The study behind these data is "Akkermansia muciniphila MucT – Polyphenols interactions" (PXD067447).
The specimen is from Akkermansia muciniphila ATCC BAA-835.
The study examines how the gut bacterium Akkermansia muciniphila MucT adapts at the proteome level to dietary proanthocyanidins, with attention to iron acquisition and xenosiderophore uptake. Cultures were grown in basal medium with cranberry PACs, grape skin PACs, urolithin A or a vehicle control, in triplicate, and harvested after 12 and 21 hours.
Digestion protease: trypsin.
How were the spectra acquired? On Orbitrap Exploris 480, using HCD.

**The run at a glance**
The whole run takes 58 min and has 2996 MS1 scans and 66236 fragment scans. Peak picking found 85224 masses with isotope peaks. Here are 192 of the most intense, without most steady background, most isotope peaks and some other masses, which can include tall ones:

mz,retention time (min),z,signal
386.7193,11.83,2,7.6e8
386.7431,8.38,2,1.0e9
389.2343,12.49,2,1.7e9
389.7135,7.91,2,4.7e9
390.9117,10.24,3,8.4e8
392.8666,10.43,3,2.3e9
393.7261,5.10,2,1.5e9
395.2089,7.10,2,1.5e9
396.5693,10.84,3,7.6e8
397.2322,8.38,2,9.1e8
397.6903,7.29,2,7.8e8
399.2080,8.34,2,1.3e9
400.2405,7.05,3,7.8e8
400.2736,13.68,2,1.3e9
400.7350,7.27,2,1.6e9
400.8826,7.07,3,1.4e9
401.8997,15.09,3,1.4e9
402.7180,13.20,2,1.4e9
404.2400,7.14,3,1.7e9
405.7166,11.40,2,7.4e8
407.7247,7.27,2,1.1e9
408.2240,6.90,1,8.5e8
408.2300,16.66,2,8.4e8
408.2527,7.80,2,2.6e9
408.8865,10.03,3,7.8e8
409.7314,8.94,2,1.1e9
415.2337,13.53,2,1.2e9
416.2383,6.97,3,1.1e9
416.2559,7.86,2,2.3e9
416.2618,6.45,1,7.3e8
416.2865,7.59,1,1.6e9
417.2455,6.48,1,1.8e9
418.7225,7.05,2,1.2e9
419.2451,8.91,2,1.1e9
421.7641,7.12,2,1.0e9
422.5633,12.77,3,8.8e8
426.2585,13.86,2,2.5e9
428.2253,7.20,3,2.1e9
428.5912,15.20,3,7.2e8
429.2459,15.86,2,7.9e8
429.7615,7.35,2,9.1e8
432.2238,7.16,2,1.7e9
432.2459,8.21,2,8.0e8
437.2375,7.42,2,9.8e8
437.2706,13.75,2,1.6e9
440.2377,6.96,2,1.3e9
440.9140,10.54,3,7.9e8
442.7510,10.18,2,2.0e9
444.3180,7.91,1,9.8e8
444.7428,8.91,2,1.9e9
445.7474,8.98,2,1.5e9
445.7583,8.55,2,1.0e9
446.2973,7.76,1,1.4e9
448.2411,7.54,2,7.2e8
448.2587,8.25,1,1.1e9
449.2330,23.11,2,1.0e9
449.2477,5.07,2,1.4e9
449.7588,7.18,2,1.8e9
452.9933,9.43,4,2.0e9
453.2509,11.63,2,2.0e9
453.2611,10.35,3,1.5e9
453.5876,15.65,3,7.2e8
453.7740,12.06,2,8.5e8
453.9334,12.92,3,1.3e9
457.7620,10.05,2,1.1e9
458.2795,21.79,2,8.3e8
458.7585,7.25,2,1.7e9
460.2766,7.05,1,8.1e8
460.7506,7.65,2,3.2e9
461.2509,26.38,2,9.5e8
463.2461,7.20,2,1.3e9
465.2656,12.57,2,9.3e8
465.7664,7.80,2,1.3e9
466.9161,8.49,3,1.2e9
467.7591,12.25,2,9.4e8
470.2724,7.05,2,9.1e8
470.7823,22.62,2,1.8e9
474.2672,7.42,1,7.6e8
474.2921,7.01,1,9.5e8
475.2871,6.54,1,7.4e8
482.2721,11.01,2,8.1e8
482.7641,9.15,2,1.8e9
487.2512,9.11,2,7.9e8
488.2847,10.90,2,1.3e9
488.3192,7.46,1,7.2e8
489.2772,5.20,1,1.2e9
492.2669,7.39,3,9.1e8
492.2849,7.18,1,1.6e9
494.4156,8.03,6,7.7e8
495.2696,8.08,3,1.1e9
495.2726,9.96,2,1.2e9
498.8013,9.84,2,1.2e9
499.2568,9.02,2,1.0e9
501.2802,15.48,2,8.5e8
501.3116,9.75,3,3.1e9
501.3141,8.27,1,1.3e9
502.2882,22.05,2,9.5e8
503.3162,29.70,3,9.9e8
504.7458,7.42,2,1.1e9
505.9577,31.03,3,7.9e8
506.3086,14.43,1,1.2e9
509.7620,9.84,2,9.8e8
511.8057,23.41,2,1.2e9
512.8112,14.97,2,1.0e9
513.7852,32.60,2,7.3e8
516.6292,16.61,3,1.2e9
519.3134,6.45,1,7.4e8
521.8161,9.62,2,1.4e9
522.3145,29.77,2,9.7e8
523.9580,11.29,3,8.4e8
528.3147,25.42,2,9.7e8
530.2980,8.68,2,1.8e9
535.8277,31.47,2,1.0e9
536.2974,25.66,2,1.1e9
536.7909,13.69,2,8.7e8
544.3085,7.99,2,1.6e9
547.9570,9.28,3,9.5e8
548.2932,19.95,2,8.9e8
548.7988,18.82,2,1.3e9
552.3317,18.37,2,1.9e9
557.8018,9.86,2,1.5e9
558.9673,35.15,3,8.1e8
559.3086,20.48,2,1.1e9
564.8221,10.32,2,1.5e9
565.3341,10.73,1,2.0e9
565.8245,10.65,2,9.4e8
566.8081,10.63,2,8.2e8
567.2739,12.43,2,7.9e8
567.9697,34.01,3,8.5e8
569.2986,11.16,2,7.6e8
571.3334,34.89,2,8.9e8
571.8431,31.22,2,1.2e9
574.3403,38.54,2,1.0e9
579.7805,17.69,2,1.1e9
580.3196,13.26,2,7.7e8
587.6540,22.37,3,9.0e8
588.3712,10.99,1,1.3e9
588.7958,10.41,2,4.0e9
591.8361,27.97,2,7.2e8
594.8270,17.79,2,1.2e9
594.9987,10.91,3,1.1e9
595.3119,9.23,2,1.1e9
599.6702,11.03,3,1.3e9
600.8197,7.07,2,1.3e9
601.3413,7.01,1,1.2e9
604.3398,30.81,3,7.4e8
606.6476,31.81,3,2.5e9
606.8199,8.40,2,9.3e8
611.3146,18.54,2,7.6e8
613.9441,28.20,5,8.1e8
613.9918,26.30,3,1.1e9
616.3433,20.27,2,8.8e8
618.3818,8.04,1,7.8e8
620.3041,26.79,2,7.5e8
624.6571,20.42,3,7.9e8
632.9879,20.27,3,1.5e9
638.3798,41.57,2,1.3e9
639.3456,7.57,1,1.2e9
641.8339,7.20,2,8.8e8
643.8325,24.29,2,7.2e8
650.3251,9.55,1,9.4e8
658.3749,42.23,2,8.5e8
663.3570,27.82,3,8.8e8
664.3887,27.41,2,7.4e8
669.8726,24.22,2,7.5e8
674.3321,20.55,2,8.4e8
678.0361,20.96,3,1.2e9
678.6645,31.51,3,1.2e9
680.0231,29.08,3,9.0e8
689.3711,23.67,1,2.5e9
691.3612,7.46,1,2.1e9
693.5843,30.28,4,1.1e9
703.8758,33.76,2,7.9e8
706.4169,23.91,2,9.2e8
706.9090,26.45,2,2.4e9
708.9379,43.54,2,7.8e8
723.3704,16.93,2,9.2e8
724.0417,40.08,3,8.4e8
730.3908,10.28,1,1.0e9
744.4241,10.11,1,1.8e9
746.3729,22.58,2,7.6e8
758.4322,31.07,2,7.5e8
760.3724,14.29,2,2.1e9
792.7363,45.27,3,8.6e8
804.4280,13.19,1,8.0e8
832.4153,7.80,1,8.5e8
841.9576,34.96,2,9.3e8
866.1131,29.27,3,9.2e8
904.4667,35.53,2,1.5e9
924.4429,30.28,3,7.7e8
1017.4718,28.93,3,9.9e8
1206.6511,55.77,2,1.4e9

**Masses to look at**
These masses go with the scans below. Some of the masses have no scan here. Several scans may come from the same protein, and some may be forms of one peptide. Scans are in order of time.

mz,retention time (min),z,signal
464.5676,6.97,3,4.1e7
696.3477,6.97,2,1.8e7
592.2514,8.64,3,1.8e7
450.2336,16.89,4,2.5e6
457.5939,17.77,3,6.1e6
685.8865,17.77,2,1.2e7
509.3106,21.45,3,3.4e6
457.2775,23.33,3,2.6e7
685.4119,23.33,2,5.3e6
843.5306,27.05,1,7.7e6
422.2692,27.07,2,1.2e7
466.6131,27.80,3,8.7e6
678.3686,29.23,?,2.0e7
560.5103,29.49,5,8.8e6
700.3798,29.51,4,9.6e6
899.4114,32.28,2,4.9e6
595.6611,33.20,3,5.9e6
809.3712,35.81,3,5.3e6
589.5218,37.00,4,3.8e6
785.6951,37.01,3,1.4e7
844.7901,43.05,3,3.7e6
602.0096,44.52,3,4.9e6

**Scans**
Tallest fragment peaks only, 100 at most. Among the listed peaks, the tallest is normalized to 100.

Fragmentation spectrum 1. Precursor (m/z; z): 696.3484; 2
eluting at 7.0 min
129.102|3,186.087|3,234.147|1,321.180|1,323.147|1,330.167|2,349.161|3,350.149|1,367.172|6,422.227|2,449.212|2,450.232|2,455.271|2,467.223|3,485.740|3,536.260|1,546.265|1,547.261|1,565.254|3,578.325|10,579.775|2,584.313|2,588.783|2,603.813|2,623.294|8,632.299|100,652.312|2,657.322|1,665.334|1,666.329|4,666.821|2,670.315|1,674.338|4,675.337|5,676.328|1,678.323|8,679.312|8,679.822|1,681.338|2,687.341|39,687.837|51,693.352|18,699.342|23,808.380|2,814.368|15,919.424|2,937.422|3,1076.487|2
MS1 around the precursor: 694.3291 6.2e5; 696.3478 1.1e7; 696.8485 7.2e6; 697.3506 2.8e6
Candidates:
#1 ANIREDDRTSSK (confidence 99%)
Interpreted peaks:
y1-H2O+ 129.10
b2+ 186.09
y2+ 234.15
y3+ 321.18
y4+ 422.23
b4+ 455.27
b8++ 485.74
b9++ 536.26
y9++ 547.26
y5+ 578.33
b10++ 579.78
b5+ 584.31
y10++ 603.81
b11++ 623.29
y11-NH3++ 652.31
y6-H2O+ 675.34
y6-NH3+ 676.33
b6-H2O+ 681.34
p-H2O++ 687.34
p-NH3++ 687.84
y6+ 693.35
b6+ 699.34
y7+ 808.38
b7+ 814.37
y8-H2O+ 919.42
y8+ 937.42
y9-NH3+ 1076.49

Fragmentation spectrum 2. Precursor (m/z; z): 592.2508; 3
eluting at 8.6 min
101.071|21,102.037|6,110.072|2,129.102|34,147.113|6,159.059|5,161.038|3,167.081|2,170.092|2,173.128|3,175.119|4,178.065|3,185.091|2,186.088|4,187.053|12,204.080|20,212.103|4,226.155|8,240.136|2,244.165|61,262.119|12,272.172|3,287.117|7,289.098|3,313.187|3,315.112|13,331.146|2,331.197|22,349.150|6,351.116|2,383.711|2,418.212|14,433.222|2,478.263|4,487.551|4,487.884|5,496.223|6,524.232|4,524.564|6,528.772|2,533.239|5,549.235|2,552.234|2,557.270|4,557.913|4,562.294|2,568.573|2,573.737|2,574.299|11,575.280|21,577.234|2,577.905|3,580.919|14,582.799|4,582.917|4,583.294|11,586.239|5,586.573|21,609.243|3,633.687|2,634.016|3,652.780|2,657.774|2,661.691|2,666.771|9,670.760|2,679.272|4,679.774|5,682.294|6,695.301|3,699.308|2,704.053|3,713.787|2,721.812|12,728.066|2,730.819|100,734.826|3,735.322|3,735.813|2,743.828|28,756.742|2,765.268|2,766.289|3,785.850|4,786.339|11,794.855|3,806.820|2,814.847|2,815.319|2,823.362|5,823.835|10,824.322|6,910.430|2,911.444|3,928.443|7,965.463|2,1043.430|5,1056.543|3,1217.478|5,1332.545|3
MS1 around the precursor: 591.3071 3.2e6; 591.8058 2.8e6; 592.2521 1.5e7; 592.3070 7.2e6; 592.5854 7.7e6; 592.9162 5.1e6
Candidates: none found

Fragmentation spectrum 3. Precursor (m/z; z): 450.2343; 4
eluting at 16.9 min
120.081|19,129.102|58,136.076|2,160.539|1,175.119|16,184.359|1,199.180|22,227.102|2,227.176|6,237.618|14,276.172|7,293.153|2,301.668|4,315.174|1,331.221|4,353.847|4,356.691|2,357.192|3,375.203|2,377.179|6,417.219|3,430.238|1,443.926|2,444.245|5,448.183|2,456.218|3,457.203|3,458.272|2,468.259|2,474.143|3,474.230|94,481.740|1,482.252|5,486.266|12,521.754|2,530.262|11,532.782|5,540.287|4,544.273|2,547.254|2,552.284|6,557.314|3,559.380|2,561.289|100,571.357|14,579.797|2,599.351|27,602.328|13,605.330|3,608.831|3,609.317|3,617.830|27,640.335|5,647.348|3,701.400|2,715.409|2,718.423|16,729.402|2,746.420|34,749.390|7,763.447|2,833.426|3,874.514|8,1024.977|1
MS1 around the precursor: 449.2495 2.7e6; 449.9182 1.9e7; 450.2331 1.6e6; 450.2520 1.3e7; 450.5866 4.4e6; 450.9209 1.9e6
Candidates:
#1 VKDEPAVPEWSKEQR (confidence 90%)
Interpreted peaks:
y1+ 175.12
y5-H2O++ 315.17
y8+++ 353.85
y6++ 417.22
y7++ 481.74
y8-NH3++ 521.75
y8++ 530.26
y9++ 579.80
b6+ 640.34
y5+ 647.35
y6+ 833.43

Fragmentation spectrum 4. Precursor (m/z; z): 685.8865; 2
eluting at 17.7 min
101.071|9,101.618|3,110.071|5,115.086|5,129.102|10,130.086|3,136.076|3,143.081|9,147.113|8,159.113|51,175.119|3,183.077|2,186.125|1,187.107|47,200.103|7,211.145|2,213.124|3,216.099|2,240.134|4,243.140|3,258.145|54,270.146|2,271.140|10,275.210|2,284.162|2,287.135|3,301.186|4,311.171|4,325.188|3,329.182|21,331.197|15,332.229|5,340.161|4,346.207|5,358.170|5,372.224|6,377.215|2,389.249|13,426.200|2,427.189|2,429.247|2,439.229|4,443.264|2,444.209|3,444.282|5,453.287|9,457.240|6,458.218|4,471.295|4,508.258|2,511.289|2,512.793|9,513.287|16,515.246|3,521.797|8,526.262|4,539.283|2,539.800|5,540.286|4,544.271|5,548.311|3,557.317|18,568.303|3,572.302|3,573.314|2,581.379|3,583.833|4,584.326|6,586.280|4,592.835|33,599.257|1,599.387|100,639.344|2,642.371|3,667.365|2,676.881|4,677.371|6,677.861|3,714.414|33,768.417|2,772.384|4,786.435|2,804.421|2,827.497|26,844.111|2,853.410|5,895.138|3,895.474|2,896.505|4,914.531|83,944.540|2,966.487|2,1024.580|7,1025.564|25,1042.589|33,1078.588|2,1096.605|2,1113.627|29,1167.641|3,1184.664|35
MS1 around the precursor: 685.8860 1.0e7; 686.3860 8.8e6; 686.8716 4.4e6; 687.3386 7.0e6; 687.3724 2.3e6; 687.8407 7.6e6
Candidates:
#1 SVAAQSIDPLGGKK (confidence 99%)
Interpreted peaks:
Imm-Q 101.07
AA-CO internal 115.09
y1-H2O+ 129.10
y1-NH3+ 130.09
AA internal 143.08
y1+ 147.11
a2+ 159.11
GK internal 186.13
b2+ 187.11
AQ internal 200.10
PL internal 211.15
QS internal 216.10
b3-H2O+ 240.13
b3+ 258.15
AAQ internal 271.14
y2+ 275.21
AQS internal 287.14
a4+ 301.19
b4-H2O+ 311.17
PLGG internal 325.19
b4+ 329.18
y3+ 332.23
AAQS internal 358.17
y4-NH3+ 372.22
y4+ 389.25
a5+ 429.25
b5-H2O+ 439.23
QSID internal 444.21
b5+ 457.24
y10-H2O++ 512.79
y10-NH3++ 513.29
y10++ 521.80
b6-H2O+ 526.26
b6+ 544.27
y11-H2O++ 548.31
y11++ 557.32
y12-H2O++ 583.83
y12-NH3++ 584.33
y12++ 592.84
y6+ 599.39
b7-H2O+ 639.34
y13++ 642.37
p-H2O++ 676.88
p-NH3++ 677.37
y7+ 714.41
b8+ 772.38
y8+ 827.50
y9+ 914.53
y10-H2O+ 1024.58
y10-NH3+ 1025.56
y10+ 1042.59
y11-NH3+ 1096.61
y11+ 1113.63
y12-NH3+ 1167.64
y12+ 1184.66

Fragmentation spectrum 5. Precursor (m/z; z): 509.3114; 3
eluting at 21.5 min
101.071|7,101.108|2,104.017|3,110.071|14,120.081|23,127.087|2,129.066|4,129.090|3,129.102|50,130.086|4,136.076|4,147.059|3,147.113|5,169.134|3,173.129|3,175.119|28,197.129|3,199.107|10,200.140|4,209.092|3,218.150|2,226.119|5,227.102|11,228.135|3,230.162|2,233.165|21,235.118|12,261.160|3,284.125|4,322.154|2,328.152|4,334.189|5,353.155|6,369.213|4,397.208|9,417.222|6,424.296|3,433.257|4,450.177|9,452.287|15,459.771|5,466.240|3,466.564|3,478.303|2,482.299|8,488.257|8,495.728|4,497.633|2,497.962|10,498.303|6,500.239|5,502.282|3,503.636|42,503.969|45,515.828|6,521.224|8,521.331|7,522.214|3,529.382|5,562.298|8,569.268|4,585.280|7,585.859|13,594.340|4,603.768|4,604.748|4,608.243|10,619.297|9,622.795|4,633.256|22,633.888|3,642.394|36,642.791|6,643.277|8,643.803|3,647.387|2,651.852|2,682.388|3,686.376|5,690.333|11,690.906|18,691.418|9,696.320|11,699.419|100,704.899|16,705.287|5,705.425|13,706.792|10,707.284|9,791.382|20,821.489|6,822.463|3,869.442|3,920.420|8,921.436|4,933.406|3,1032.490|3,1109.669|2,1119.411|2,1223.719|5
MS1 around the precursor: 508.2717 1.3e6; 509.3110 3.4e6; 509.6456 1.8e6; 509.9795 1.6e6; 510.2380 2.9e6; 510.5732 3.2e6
Candidates:
#1 KNLEQIRDILKR (confidence 99%)
Interpreted peaks:
Imm-Q 101.07
a1+ 101.11
y1+ 175.12
y3-NH3++ 200.14
b2-NH3+ 226.12
IRDI internal 498.30
p-NH3+++ 503.64
p-NH3+++ isotope 503.97
y8++ 521.33
y4+ 529.38
y9++ 585.86
y10-NH3++ 633.89
y10++ 642.39
y11-NH3++ 690.91
y11++ 699.42
b10+ 1223.72

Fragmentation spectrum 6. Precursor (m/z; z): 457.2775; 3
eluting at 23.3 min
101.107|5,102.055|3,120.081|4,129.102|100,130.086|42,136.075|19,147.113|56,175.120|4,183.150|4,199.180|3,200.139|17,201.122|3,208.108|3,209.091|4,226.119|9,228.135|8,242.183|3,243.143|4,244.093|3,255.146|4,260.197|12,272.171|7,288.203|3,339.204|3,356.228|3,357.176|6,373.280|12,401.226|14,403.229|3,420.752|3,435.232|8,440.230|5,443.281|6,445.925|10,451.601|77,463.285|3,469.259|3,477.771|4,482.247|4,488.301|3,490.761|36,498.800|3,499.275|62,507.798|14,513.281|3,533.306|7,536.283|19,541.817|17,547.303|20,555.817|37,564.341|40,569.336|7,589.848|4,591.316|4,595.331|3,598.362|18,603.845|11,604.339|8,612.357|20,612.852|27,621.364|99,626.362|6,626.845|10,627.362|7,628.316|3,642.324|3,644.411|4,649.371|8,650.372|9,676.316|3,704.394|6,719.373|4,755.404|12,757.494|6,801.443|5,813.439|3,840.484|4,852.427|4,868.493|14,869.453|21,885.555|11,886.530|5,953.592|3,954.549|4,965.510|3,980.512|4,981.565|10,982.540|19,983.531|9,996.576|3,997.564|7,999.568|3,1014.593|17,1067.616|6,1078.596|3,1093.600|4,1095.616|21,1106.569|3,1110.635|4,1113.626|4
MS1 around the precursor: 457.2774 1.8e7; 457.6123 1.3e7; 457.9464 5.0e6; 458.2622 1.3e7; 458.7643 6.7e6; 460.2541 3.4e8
Compared with scan 5, this peptide measures about 156.10 Da lighter. Moved by the same mass, divided by the ion's charge: that scan's y4+ to 373.28 (y3+ here), y8++ to 443.28 (y7++ here), y9++ to 507.80 (y8++ here), y10++ to 564.34 (y9++ here), y11++ to 621.36 (y10++ here).
Candidates:
#1 KNLEQIRDILK (confidence 99%)
Interpreted peaks:
a1+ 101.11
Imm-E 102.06
y1-H2O+ 129.10
y1-NH3+ 130.09
y1+ 147.11
b2-NH3+ 226.12
NL internal 228.14
b2+ 243.14
y2+ 260.20
b3-NH3+ 339.20
b3+ 356.23
NLE internal 357.18
y3+ 373.28
y7++ 443.28
p-NH3+++ 451.60
y4+ 488.30
b8-NH3++ 490.76
y8-H2O++ 498.80
b8++ 499.28
y8++ 507.80
QIRD internal 513.28
b9-NH3++ 547.30
b9++ 555.82
y9++ 564.34
b10-NH3++ 603.85
b10++ 612.36
y10-NH3++ 612.85
y10++ 621.36
y5+ 644.41
y6+ 757.49
y7+ 885.56
b8-NH3+ 980.51
y8-H2O+ 996.58
y8-NH3+ 997.56
y8+ 1014.59
b9-NH3+ 1093.60
b9+ 1110.64
Probably mixed in: AKDQLYLTYPR/3 at m/z 456.58, with y1+ 175.12, b2+ 200.14, y2+ 272.17, y3+ 435.23, y4+ 536.28, y5+ 649.37, b6+ 719.37

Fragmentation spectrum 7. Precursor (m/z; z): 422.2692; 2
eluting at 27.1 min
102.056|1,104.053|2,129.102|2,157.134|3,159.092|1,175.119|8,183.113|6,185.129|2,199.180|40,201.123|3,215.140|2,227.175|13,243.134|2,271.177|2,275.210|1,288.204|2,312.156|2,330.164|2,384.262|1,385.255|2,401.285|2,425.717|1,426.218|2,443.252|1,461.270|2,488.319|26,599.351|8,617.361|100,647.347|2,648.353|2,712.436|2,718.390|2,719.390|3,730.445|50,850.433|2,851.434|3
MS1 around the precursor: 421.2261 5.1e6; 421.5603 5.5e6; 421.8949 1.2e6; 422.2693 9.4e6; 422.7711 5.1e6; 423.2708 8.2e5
Candidates:
#1 ILESLIR (confidence 99%)
Interpreted peaks:
Imm-E 102.06
y1+ 175.12
SL-H2O internal 183.11
a2+ 199.18
SL internal 201.12
LE-CO internal 215.14
b2+ 227.18
LE internal 243.13
y2-NH3+ 271.18
y2+ 288.20
LES-H2O internal 312.16
LES internal 330.16
y3-NH3+ 384.26
y3+ 401.29
b4+ 443.25
y4+ 488.32
y5-H2O+ 599.35
y5+ 617.36
y6-H2O+ 712.44
y6+ 730.45

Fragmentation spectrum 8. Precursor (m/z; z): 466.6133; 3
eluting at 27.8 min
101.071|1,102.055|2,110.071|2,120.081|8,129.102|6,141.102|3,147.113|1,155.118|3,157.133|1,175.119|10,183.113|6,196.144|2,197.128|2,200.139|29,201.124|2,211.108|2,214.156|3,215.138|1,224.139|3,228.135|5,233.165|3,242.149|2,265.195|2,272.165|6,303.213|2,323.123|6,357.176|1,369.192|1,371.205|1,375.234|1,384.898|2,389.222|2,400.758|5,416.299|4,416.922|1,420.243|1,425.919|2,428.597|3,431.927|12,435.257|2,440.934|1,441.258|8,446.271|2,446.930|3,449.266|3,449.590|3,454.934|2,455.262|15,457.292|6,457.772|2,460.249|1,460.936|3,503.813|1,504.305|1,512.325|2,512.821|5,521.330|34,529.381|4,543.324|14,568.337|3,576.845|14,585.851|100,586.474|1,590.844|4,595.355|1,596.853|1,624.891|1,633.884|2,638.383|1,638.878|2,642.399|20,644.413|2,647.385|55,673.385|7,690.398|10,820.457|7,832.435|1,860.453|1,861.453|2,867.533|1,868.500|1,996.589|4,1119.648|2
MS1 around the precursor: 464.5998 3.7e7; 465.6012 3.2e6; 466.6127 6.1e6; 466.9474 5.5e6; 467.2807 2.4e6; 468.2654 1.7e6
Relative to scan 5, this peptide measures about 128.09 Da lighter. Shared peaks include that scan's y1+, y4+, y8++, y9++ and y10++.
Candidates:
#1 NLEQIRDILKR (confidence 99%)
Interpreted peaks:
Imm-Q 101.07
Imm-E 102.06
y1+ 175.12
a2+ 200.14
b2-NH3+ 211.11
b2+ 228.14
y4++ 265.20
y2+ 303.21
b3+ 357.18
y6++ 400.76
y3+ 416.30
y10+++ 428.60
p-NH3+++ 460.94
y8-H2O++ 512.33
y8-NH3++ 512.82
y8++ 521.33
y4+ 529.38
y9-H2O++ 576.85
y9++ 585.85
y10-NH3++ 633.88
y10++ 642.40
y5+ 644.41
Probably mixed in: QLFPAISR/2 at m/z 466.27, with b2+ 242.15, y3+ 375.23, y4+ 446.27, y5+ 543.32, y6+ 690.40

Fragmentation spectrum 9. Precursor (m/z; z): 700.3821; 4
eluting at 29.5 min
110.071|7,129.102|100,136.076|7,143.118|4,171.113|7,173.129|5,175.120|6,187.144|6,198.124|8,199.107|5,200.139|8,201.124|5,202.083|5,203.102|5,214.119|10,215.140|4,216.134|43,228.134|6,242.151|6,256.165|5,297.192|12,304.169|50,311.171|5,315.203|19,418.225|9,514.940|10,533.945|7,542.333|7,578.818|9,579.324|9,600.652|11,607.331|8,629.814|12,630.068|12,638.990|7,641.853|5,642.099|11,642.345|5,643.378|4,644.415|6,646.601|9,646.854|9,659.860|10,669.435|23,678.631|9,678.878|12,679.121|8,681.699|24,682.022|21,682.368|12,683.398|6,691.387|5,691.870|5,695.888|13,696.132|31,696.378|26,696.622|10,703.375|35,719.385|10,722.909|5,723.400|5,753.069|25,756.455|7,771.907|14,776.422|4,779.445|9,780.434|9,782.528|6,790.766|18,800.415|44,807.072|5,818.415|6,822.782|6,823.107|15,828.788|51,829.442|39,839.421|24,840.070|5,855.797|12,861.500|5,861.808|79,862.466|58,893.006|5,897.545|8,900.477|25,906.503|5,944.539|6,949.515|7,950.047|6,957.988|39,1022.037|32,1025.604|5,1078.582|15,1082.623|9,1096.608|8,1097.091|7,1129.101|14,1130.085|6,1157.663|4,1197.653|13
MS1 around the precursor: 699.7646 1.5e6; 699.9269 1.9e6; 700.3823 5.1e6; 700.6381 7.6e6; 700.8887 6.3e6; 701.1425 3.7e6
Candidates:
#1 SKVNLTIKDSLGHSQILELDERFR (confidence 99%)
Interpreted peaks:
Imm-H 110.07
LG-CO internal 143.12
LG internal 171.11
SL-CO internal 173.13
y1+ 175.12
LT-CO internal 187.14
b2-H2O+ 198.12
b2-NH3+ 199.11
NL-CO internal 200.14
SL internal 201.12
VN internal 214.12
LT internal 215.14
b2+ 216.13
NL internal 228.13
QI internal 242.15
b3-H2O+ 297.19
y4++ 304.17
b3+ 315.20
y6++ 418.23
y12+++ 514.94
y13+++ 533.95
b5+ 542.33
y15+++ 600.65
y4+ 607.33
y16+++ 638.99
b6+ 643.38
y22++++ 646.60
y22++++ isotope 646.85
y10++ 659.86
y23++++ 678.63
y23++++ isotope 678.88
y17+++ 681.70
p-H2O++++ 695.89
p-NH3++++ 696.13
p-NH3++++ isotope 696.38
y11++ 703.38
y18+++ 719.39
y19+++ 753.07
b7+ 756.46
y12++ 771.91
y20+++ 790.77
y13++ 800.42
y6-NH3+ 818.42
y21+++ 828.79
y22+++ 861.81
y15++ 900.48
y16++ 957.99
y17++ 1022.04
y18++ 1078.58
b20++ 1096.61
y19++ 1129.10

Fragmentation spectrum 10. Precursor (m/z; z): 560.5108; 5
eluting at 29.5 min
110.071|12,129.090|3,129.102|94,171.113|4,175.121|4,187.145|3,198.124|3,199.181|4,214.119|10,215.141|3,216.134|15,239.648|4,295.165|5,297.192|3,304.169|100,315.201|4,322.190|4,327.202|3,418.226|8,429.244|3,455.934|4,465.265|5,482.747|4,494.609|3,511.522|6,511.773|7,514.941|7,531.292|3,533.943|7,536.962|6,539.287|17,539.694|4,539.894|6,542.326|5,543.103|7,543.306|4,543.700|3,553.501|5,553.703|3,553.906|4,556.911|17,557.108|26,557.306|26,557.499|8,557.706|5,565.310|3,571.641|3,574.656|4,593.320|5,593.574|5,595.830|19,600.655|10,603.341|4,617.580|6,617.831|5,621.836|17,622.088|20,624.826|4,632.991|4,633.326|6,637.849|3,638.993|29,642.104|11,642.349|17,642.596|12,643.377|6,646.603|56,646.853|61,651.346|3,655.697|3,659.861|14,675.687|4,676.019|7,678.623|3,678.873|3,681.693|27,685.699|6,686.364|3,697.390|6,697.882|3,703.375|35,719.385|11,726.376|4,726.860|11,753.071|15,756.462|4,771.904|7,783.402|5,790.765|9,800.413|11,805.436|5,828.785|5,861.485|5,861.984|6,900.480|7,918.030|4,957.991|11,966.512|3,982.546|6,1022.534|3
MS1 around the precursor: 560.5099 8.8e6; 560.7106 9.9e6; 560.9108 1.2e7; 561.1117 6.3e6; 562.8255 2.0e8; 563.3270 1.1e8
The same neutral mass as scan 9, in a different charge state and at about the same time. Recurring here: scan 9's y15+++, y16++, y16+++, y17+++, y18+++, y19+++, y20+++ and y21+++.
Candidates:
#1 SKVNLTIKDSLGHSQILELDERFR (confidence 99%)
Interpreted peaks:
Imm-H 110.07
LG internal 171.11
y1+ 175.12
LT-CO internal 187.15
b2-H2O+ 198.12
VN internal 214.12
LT internal 215.14
b2+ 216.13
y3++ 239.65
y4-H2O++ 295.17
b3-H2O+ 297.19
y4++ 304.17
b3+ 315.20
y2+ 322.19
VNL internal 327.20
y6++ 418.23
b4+ 429.24
b13+++ 465.27
y7++ 482.75
y12+++ 514.94
y13+++ 533.94
b15+++ 536.96
y8++ 539.29
b5+ 542.33
y23^5 543.10
y23^5 isotope 543.31
p-H2O^5 556.91
p-NH3^5 557.11
p-NH3^5 isotope 557.31
y14+++ 571.64
b16+++ 574.66
y9++ 595.83
y15+++ 600.66
y16+++ 638.99
b6+ 643.38
y10-NH3++ 651.35
y10++ 659.86
y17+++ 681.69
b13++ 697.39
y11++ 703.38
y18+++ 719.39
y19+++ 753.07
b7+ 756.46
y12++ 771.90
y20+++ 790.77
y13++ 800.41
y21+++ 828.79
b16++ 861.49
b16++ isotope 861.98
y15++ 900.48
b17++ 918.03
y16++ 957.99
b18++ 982.55

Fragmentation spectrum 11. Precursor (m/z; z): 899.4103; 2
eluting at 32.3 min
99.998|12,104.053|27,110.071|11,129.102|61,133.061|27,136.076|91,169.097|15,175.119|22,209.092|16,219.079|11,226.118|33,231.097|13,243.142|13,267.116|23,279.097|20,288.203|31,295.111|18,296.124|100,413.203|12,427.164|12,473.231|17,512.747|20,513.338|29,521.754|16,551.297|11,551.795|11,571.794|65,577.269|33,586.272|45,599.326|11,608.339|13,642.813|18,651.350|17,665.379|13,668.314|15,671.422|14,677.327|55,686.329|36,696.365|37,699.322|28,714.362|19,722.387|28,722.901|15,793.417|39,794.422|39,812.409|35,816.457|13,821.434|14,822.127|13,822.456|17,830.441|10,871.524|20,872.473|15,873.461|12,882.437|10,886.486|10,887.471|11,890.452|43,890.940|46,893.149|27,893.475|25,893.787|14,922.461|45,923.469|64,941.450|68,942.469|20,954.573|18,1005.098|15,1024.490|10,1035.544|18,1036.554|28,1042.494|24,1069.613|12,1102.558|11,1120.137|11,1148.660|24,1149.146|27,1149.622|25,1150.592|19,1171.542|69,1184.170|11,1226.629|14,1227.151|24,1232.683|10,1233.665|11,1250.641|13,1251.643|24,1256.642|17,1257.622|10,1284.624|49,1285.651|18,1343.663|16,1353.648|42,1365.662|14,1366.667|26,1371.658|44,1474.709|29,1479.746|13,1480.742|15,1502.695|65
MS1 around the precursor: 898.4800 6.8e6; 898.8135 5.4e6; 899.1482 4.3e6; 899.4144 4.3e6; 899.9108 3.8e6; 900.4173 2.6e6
Candidates:
#1 VNRCPELETELSMYN (confidence 99%)
Interpreted peaks:
Imm-M 104.05
y1+ 133.06
Imm-Y 136.08
y2-NH3+ 279.10
y2+ 296.12
y3+ 427.16
b4+ 473.23
b9-H2O++ 512.75
b9++ 521.75
b10-H2O++ 577.27
b10++ 586.27
b11++ 642.81
b12-H2O++ 677.33
b12++ 686.33
b6+ 699.32
b7+ 812.41
b8+ 941.45
b9-H2O+ 1024.49
b9+ 1042.49
b10+ 1171.54
b11+ 1284.62
a12+ 1343.66
b12-H2O+ 1353.65
b12+ 1371.66
a13+ 1474.71
b13+ 1502.70
Probably mixed in: NKGTKDLDKTILDTNLEAAYEIAR/3 at m/z 898.15, with y1+ 175.12, y5+ 651.35, y6+ 722.39, y7+ 793.42, y8+ 922.46, y9+ 1035.54, y11+ 1250.64, y12+ 1365.66

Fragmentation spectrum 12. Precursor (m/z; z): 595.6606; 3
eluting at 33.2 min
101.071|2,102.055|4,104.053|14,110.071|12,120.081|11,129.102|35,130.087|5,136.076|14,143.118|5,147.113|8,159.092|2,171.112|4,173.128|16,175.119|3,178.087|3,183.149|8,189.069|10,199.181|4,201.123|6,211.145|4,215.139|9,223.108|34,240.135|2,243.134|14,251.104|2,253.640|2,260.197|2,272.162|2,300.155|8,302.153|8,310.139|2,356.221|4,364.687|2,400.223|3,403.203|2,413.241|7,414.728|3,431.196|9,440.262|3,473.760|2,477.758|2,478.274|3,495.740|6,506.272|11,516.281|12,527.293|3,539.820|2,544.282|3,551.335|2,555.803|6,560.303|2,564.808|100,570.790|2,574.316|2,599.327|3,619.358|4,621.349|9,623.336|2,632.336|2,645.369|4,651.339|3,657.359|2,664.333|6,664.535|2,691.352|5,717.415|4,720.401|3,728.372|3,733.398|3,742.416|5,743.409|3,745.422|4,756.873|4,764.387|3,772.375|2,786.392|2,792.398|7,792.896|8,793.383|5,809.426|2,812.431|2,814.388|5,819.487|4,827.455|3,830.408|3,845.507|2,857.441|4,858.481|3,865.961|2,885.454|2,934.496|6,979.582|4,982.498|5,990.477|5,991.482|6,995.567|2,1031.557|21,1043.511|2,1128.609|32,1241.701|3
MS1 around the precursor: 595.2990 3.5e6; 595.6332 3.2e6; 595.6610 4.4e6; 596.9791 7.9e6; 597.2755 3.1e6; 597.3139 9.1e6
Candidates:
#1 MGIEILPPDVNKSMLK (confidence 99%)
Interpreted peaks:
Imm-E 102.06
Imm-M 104.05
y1-H2O+ 129.10
y1-NH3+ 130.09
GI-CO internal 143.12
y1+ 147.11
GI internal 171.11
LP-CO internal 183.15
b2+ 189.07
LP internal 211.15
IE-CO internal 215.14
IE internal 243.13
y2+ 260.20
GIE internal 300.16
b3+ 302.15
PPD internal 310.14
a4+ 403.20
GIEI internal 413.24
b4+ 431.20
y4+ 478.27
y9++ 516.28
b5+ 544.28
y10-H2O++ 555.80
y10++ 564.81
y11++ 621.35
b6+ 657.36
y6+ 720.40
y13++ 742.42
y7+ 819.49
y15++ 827.46
y8+ 934.50
y9+ 1031.56
y10+ 1128.61
y11+ 1241.70

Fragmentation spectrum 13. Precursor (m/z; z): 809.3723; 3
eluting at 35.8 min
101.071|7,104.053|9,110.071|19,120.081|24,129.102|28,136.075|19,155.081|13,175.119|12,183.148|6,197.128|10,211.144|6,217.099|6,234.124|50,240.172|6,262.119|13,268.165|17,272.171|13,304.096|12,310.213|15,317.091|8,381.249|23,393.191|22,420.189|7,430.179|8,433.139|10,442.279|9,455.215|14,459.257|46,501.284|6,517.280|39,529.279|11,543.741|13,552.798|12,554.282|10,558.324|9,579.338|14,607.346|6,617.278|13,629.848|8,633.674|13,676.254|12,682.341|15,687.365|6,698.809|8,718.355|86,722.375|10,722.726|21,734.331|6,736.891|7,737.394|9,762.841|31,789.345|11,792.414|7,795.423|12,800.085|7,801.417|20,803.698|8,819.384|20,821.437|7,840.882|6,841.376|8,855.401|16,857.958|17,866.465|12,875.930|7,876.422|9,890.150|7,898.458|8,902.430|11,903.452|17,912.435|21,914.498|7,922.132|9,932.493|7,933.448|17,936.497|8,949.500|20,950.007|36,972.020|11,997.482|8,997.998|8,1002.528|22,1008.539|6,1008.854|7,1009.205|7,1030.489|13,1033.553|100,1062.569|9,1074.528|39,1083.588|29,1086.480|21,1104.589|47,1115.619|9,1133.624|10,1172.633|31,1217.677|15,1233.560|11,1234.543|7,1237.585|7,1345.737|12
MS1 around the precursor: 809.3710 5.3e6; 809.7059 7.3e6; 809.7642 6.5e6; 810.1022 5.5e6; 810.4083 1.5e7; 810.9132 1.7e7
Candidates:
#1 MGDEKDLLGAYFC[Propionamide]GHPLDSMR (confidence 90%)
Interpreted peaks:
Imm-M 104.05
Imm-H 110.07
Imm-F 120.08
Imm-Y 136.08
y1+ 175.12
b3+ 304.10
y3+ 393.19
b4+ 433.14
y9++ 543.74
y10++ 617.28
b6+ 676.25
y11++ 698.81
y6+ 718.36
y12++ 734.33
y13++ 762.84
b7+ 789.35
p-NH3+++ 803.70
y14++ 819.38
y15++ 875.93
b8+ 902.43
y8+ 912.44
y17++ 997.48
b10+ 1030.49
y9+ 1086.48
y10+ 1233.56

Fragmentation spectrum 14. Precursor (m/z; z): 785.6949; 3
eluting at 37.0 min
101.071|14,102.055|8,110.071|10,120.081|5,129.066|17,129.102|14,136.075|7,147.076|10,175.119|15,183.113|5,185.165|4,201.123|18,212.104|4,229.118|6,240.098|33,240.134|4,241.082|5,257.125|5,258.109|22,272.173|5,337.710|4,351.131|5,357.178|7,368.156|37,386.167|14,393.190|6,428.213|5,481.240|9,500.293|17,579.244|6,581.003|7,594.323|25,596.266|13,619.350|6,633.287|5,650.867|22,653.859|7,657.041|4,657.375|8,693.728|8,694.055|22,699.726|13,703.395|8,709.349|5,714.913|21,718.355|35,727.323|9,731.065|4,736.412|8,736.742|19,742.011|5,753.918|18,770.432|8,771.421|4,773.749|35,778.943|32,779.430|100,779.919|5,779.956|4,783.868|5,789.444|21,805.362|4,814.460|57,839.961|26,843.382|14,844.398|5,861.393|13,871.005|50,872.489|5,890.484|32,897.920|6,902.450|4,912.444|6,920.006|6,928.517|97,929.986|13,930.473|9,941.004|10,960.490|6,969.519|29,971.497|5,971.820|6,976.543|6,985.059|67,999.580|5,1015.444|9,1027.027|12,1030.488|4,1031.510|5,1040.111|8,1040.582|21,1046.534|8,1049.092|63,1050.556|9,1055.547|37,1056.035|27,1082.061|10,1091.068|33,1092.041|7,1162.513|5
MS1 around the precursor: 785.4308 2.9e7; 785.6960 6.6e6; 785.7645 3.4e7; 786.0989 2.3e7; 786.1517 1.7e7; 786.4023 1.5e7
Compared with scan 13, the neutral mass is about 71.03 Da lighter. Recurring here: scan 13's b10+, y1+, y3+, y6+ and y8+. Shifted by that mass, divided by the ion's charge: scan 13's y9+ to 1015.44, y10+ to 1162.51, y13++ to 727.32, y14++ to 783.87.
Candidates:
#1 MGDEKDLLGAYFCGHPLDSMR (confidence 90%)
Interpreted peaks:
Imm-E 102.06
Imm-H 110.07
Imm-F 120.08
Imm-Y 136.08
y1+ 175.12
b7-H2O++ 386.17
y3+ 393.19
y7++ 428.21
y6+ 718.36
y13++ 727.32
y20+++ 742.01
y14++ 783.87
y16++ 897.92
y8+ 912.44
y9+ 1015.44
b10+ 1030.49
y10+ 1162.51

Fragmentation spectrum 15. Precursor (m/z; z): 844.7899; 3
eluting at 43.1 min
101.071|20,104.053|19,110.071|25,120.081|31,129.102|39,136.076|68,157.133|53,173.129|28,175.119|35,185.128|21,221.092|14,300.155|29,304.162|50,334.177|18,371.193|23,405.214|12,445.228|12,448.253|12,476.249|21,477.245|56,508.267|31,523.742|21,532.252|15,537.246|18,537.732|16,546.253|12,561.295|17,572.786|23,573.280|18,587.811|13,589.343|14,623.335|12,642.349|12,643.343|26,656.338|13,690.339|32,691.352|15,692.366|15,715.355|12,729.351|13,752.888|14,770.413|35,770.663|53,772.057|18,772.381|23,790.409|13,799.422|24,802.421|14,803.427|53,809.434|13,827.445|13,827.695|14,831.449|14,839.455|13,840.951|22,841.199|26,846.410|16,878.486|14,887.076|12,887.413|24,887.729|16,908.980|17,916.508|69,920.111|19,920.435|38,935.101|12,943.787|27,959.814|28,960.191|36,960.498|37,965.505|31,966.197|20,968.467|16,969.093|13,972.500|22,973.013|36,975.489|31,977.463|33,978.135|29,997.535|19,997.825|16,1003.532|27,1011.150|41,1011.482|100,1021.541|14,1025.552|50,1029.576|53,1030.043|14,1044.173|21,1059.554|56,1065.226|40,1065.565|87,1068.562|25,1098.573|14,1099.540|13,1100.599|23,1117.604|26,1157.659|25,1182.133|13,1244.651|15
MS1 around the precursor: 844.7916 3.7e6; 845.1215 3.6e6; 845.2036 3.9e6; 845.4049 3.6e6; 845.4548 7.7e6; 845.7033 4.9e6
Candidates:
#1 YGLAAIKNVGEGAMQILLEEREK (confidence 99%)
Interpreted peaks:
Imm-Q 101.07
Imm-M 104.05
y1-H2O+ 129.10
Imm-Y 136.08
b2+ 221.09
b3+ 334.18
b4+ 405.21
a5+ 448.25
b5+ 476.25
y4+ 561.30
b6+ 589.34
y5+ 690.34
y6+ 803.43
y7+ 916.51
y17++ 972.50
y8+ 1029.58
b11-H2O+ 1098.57
y9+ 1157.66
b13+ 1244.65

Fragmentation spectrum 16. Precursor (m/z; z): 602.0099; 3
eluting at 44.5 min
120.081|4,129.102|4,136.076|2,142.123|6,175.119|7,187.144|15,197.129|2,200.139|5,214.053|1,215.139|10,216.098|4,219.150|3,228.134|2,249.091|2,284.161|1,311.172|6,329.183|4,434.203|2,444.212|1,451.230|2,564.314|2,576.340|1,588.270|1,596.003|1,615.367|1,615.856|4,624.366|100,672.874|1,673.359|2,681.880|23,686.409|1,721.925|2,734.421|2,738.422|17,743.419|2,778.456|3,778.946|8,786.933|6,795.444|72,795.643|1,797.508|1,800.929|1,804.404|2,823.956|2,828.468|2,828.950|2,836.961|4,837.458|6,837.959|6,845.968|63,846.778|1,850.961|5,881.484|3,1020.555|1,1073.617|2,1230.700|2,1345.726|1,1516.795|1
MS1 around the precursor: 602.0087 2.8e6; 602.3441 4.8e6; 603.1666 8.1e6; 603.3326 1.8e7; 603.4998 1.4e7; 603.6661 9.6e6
Candidates:
#1 ITNIDPLRFGLIFER (confidence 99%)
Interpreted peaks:
Imm-F 120.08
y1+ 175.12
a2+ 187.14
b2-H2O+ 197.13
NI-CO internal 200.14
b2+ 215.14
TN internal 216.10
NI internal 228.13
b3-H2O+ 311.17
b3+ 329.18
y3-NH3+ 434.20
TNID internal 444.21
y3+ 451.23
y4+ 564.31
p-H2O+++ 596.00
y10-H2O++ 615.37
y10-NH3++ 615.86
y10++ 624.37
y11-H2O++ 672.87
y11++ 681.88
y6+ 734.42
y12++ 738.42
y13-NH3++ 786.93
y13++ 795.44
y14-H2O++ 836.96
y14-NH3++ 837.46
y14-NH3++ isotope 837.96
y14++ 845.97
y7+ 881.48
y8-NH3+ 1020.56
y10-NH3+ 1230.70
y11-NH3+ 1345.73

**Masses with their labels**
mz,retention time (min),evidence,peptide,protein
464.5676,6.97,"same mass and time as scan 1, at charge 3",ANIREDDRTSSK,DNA polymerase III subunit alpha (B2UNA1)
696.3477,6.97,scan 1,ANIREDDRTSSK,DNA polymerase III subunit alpha (B2UNA1)
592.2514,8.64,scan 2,unlabelled,-
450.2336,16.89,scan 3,VKDEPAVPEWSKEQR,DNA polymerase III subunit alpha (B2UNA1)
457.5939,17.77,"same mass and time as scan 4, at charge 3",SVAAQSIDPLGGKK,DNA polymerase III subunit alpha (B2UNA1)
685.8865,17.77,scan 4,SVAAQSIDPLGGKK,DNA polymerase III subunit alpha (B2UNA1)
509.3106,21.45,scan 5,KNLEQIRDILKR,DNA polymerase III subunit alpha (B2UNA1)
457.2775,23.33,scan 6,KNLEQIRDILK,DNA polymerase III subunit alpha (B2UNA1)
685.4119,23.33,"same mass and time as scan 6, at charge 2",KNLEQIRDILK,DNA polymerase III subunit alpha (B2UNA1)
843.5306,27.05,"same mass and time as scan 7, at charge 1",ILESLIR,DNA polymerase III subunit alpha (B2UNA1)
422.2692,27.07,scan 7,ILESLIR,DNA polymerase III subunit alpha (B2UNA1)
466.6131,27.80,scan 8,NLEQIRDILKR,DNA polymerase III subunit alpha (B2UNA1)
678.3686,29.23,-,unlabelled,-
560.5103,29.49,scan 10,SKVNLTIKDSLGHSQILELDERFR,DNA polymerase III subunit alpha (B2UNA1)
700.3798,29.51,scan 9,SKVNLTIKDSLGHSQILELDERFR,DNA polymerase III subunit alpha (B2UNA1)
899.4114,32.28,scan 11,VNRCPELETELSMYN,DNA polymerase III subunit alpha (B2UNA1)
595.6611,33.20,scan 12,MGIEILPPDVNKSMLK,DNA polymerase III subunit alpha (B2UNA1)
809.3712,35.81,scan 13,MGDEKDLLGAYFC[Propionamide]GHPLDSMR,DNA polymerase III subunit alpha (B2UNA1)
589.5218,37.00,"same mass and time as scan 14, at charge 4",MGDEKDLLGAYFCGHPLDSMR,DNA polymerase III subunit alpha (B2UNA1)
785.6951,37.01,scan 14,MGDEKDLLGAYFCGHPLDSMR,DNA polymerase III subunit alpha (B2UNA1)
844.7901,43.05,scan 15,YGLAAIKNVGEGAMQILLEEREK,DNA polymerase III subunit alpha (B2UNA1)
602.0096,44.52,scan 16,ITNIDPLRFGLIFER,DNA polymerase III subunit alpha (B2UNA1)

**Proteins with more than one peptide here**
- Scans 1, 3, 4, 5, 6, 7, 8, 9, 10, 11, 12, 13, 14, 15 and 16: 13 peptides of DNA polymerase III subunit alpha (Amuc_0374, B2UNA1). These scans cover residues 398-412, 820-835, 850-872, 895-901, 950-985, 1072-1097, 1120-1131 and 1136-1174 of its 1174 residues.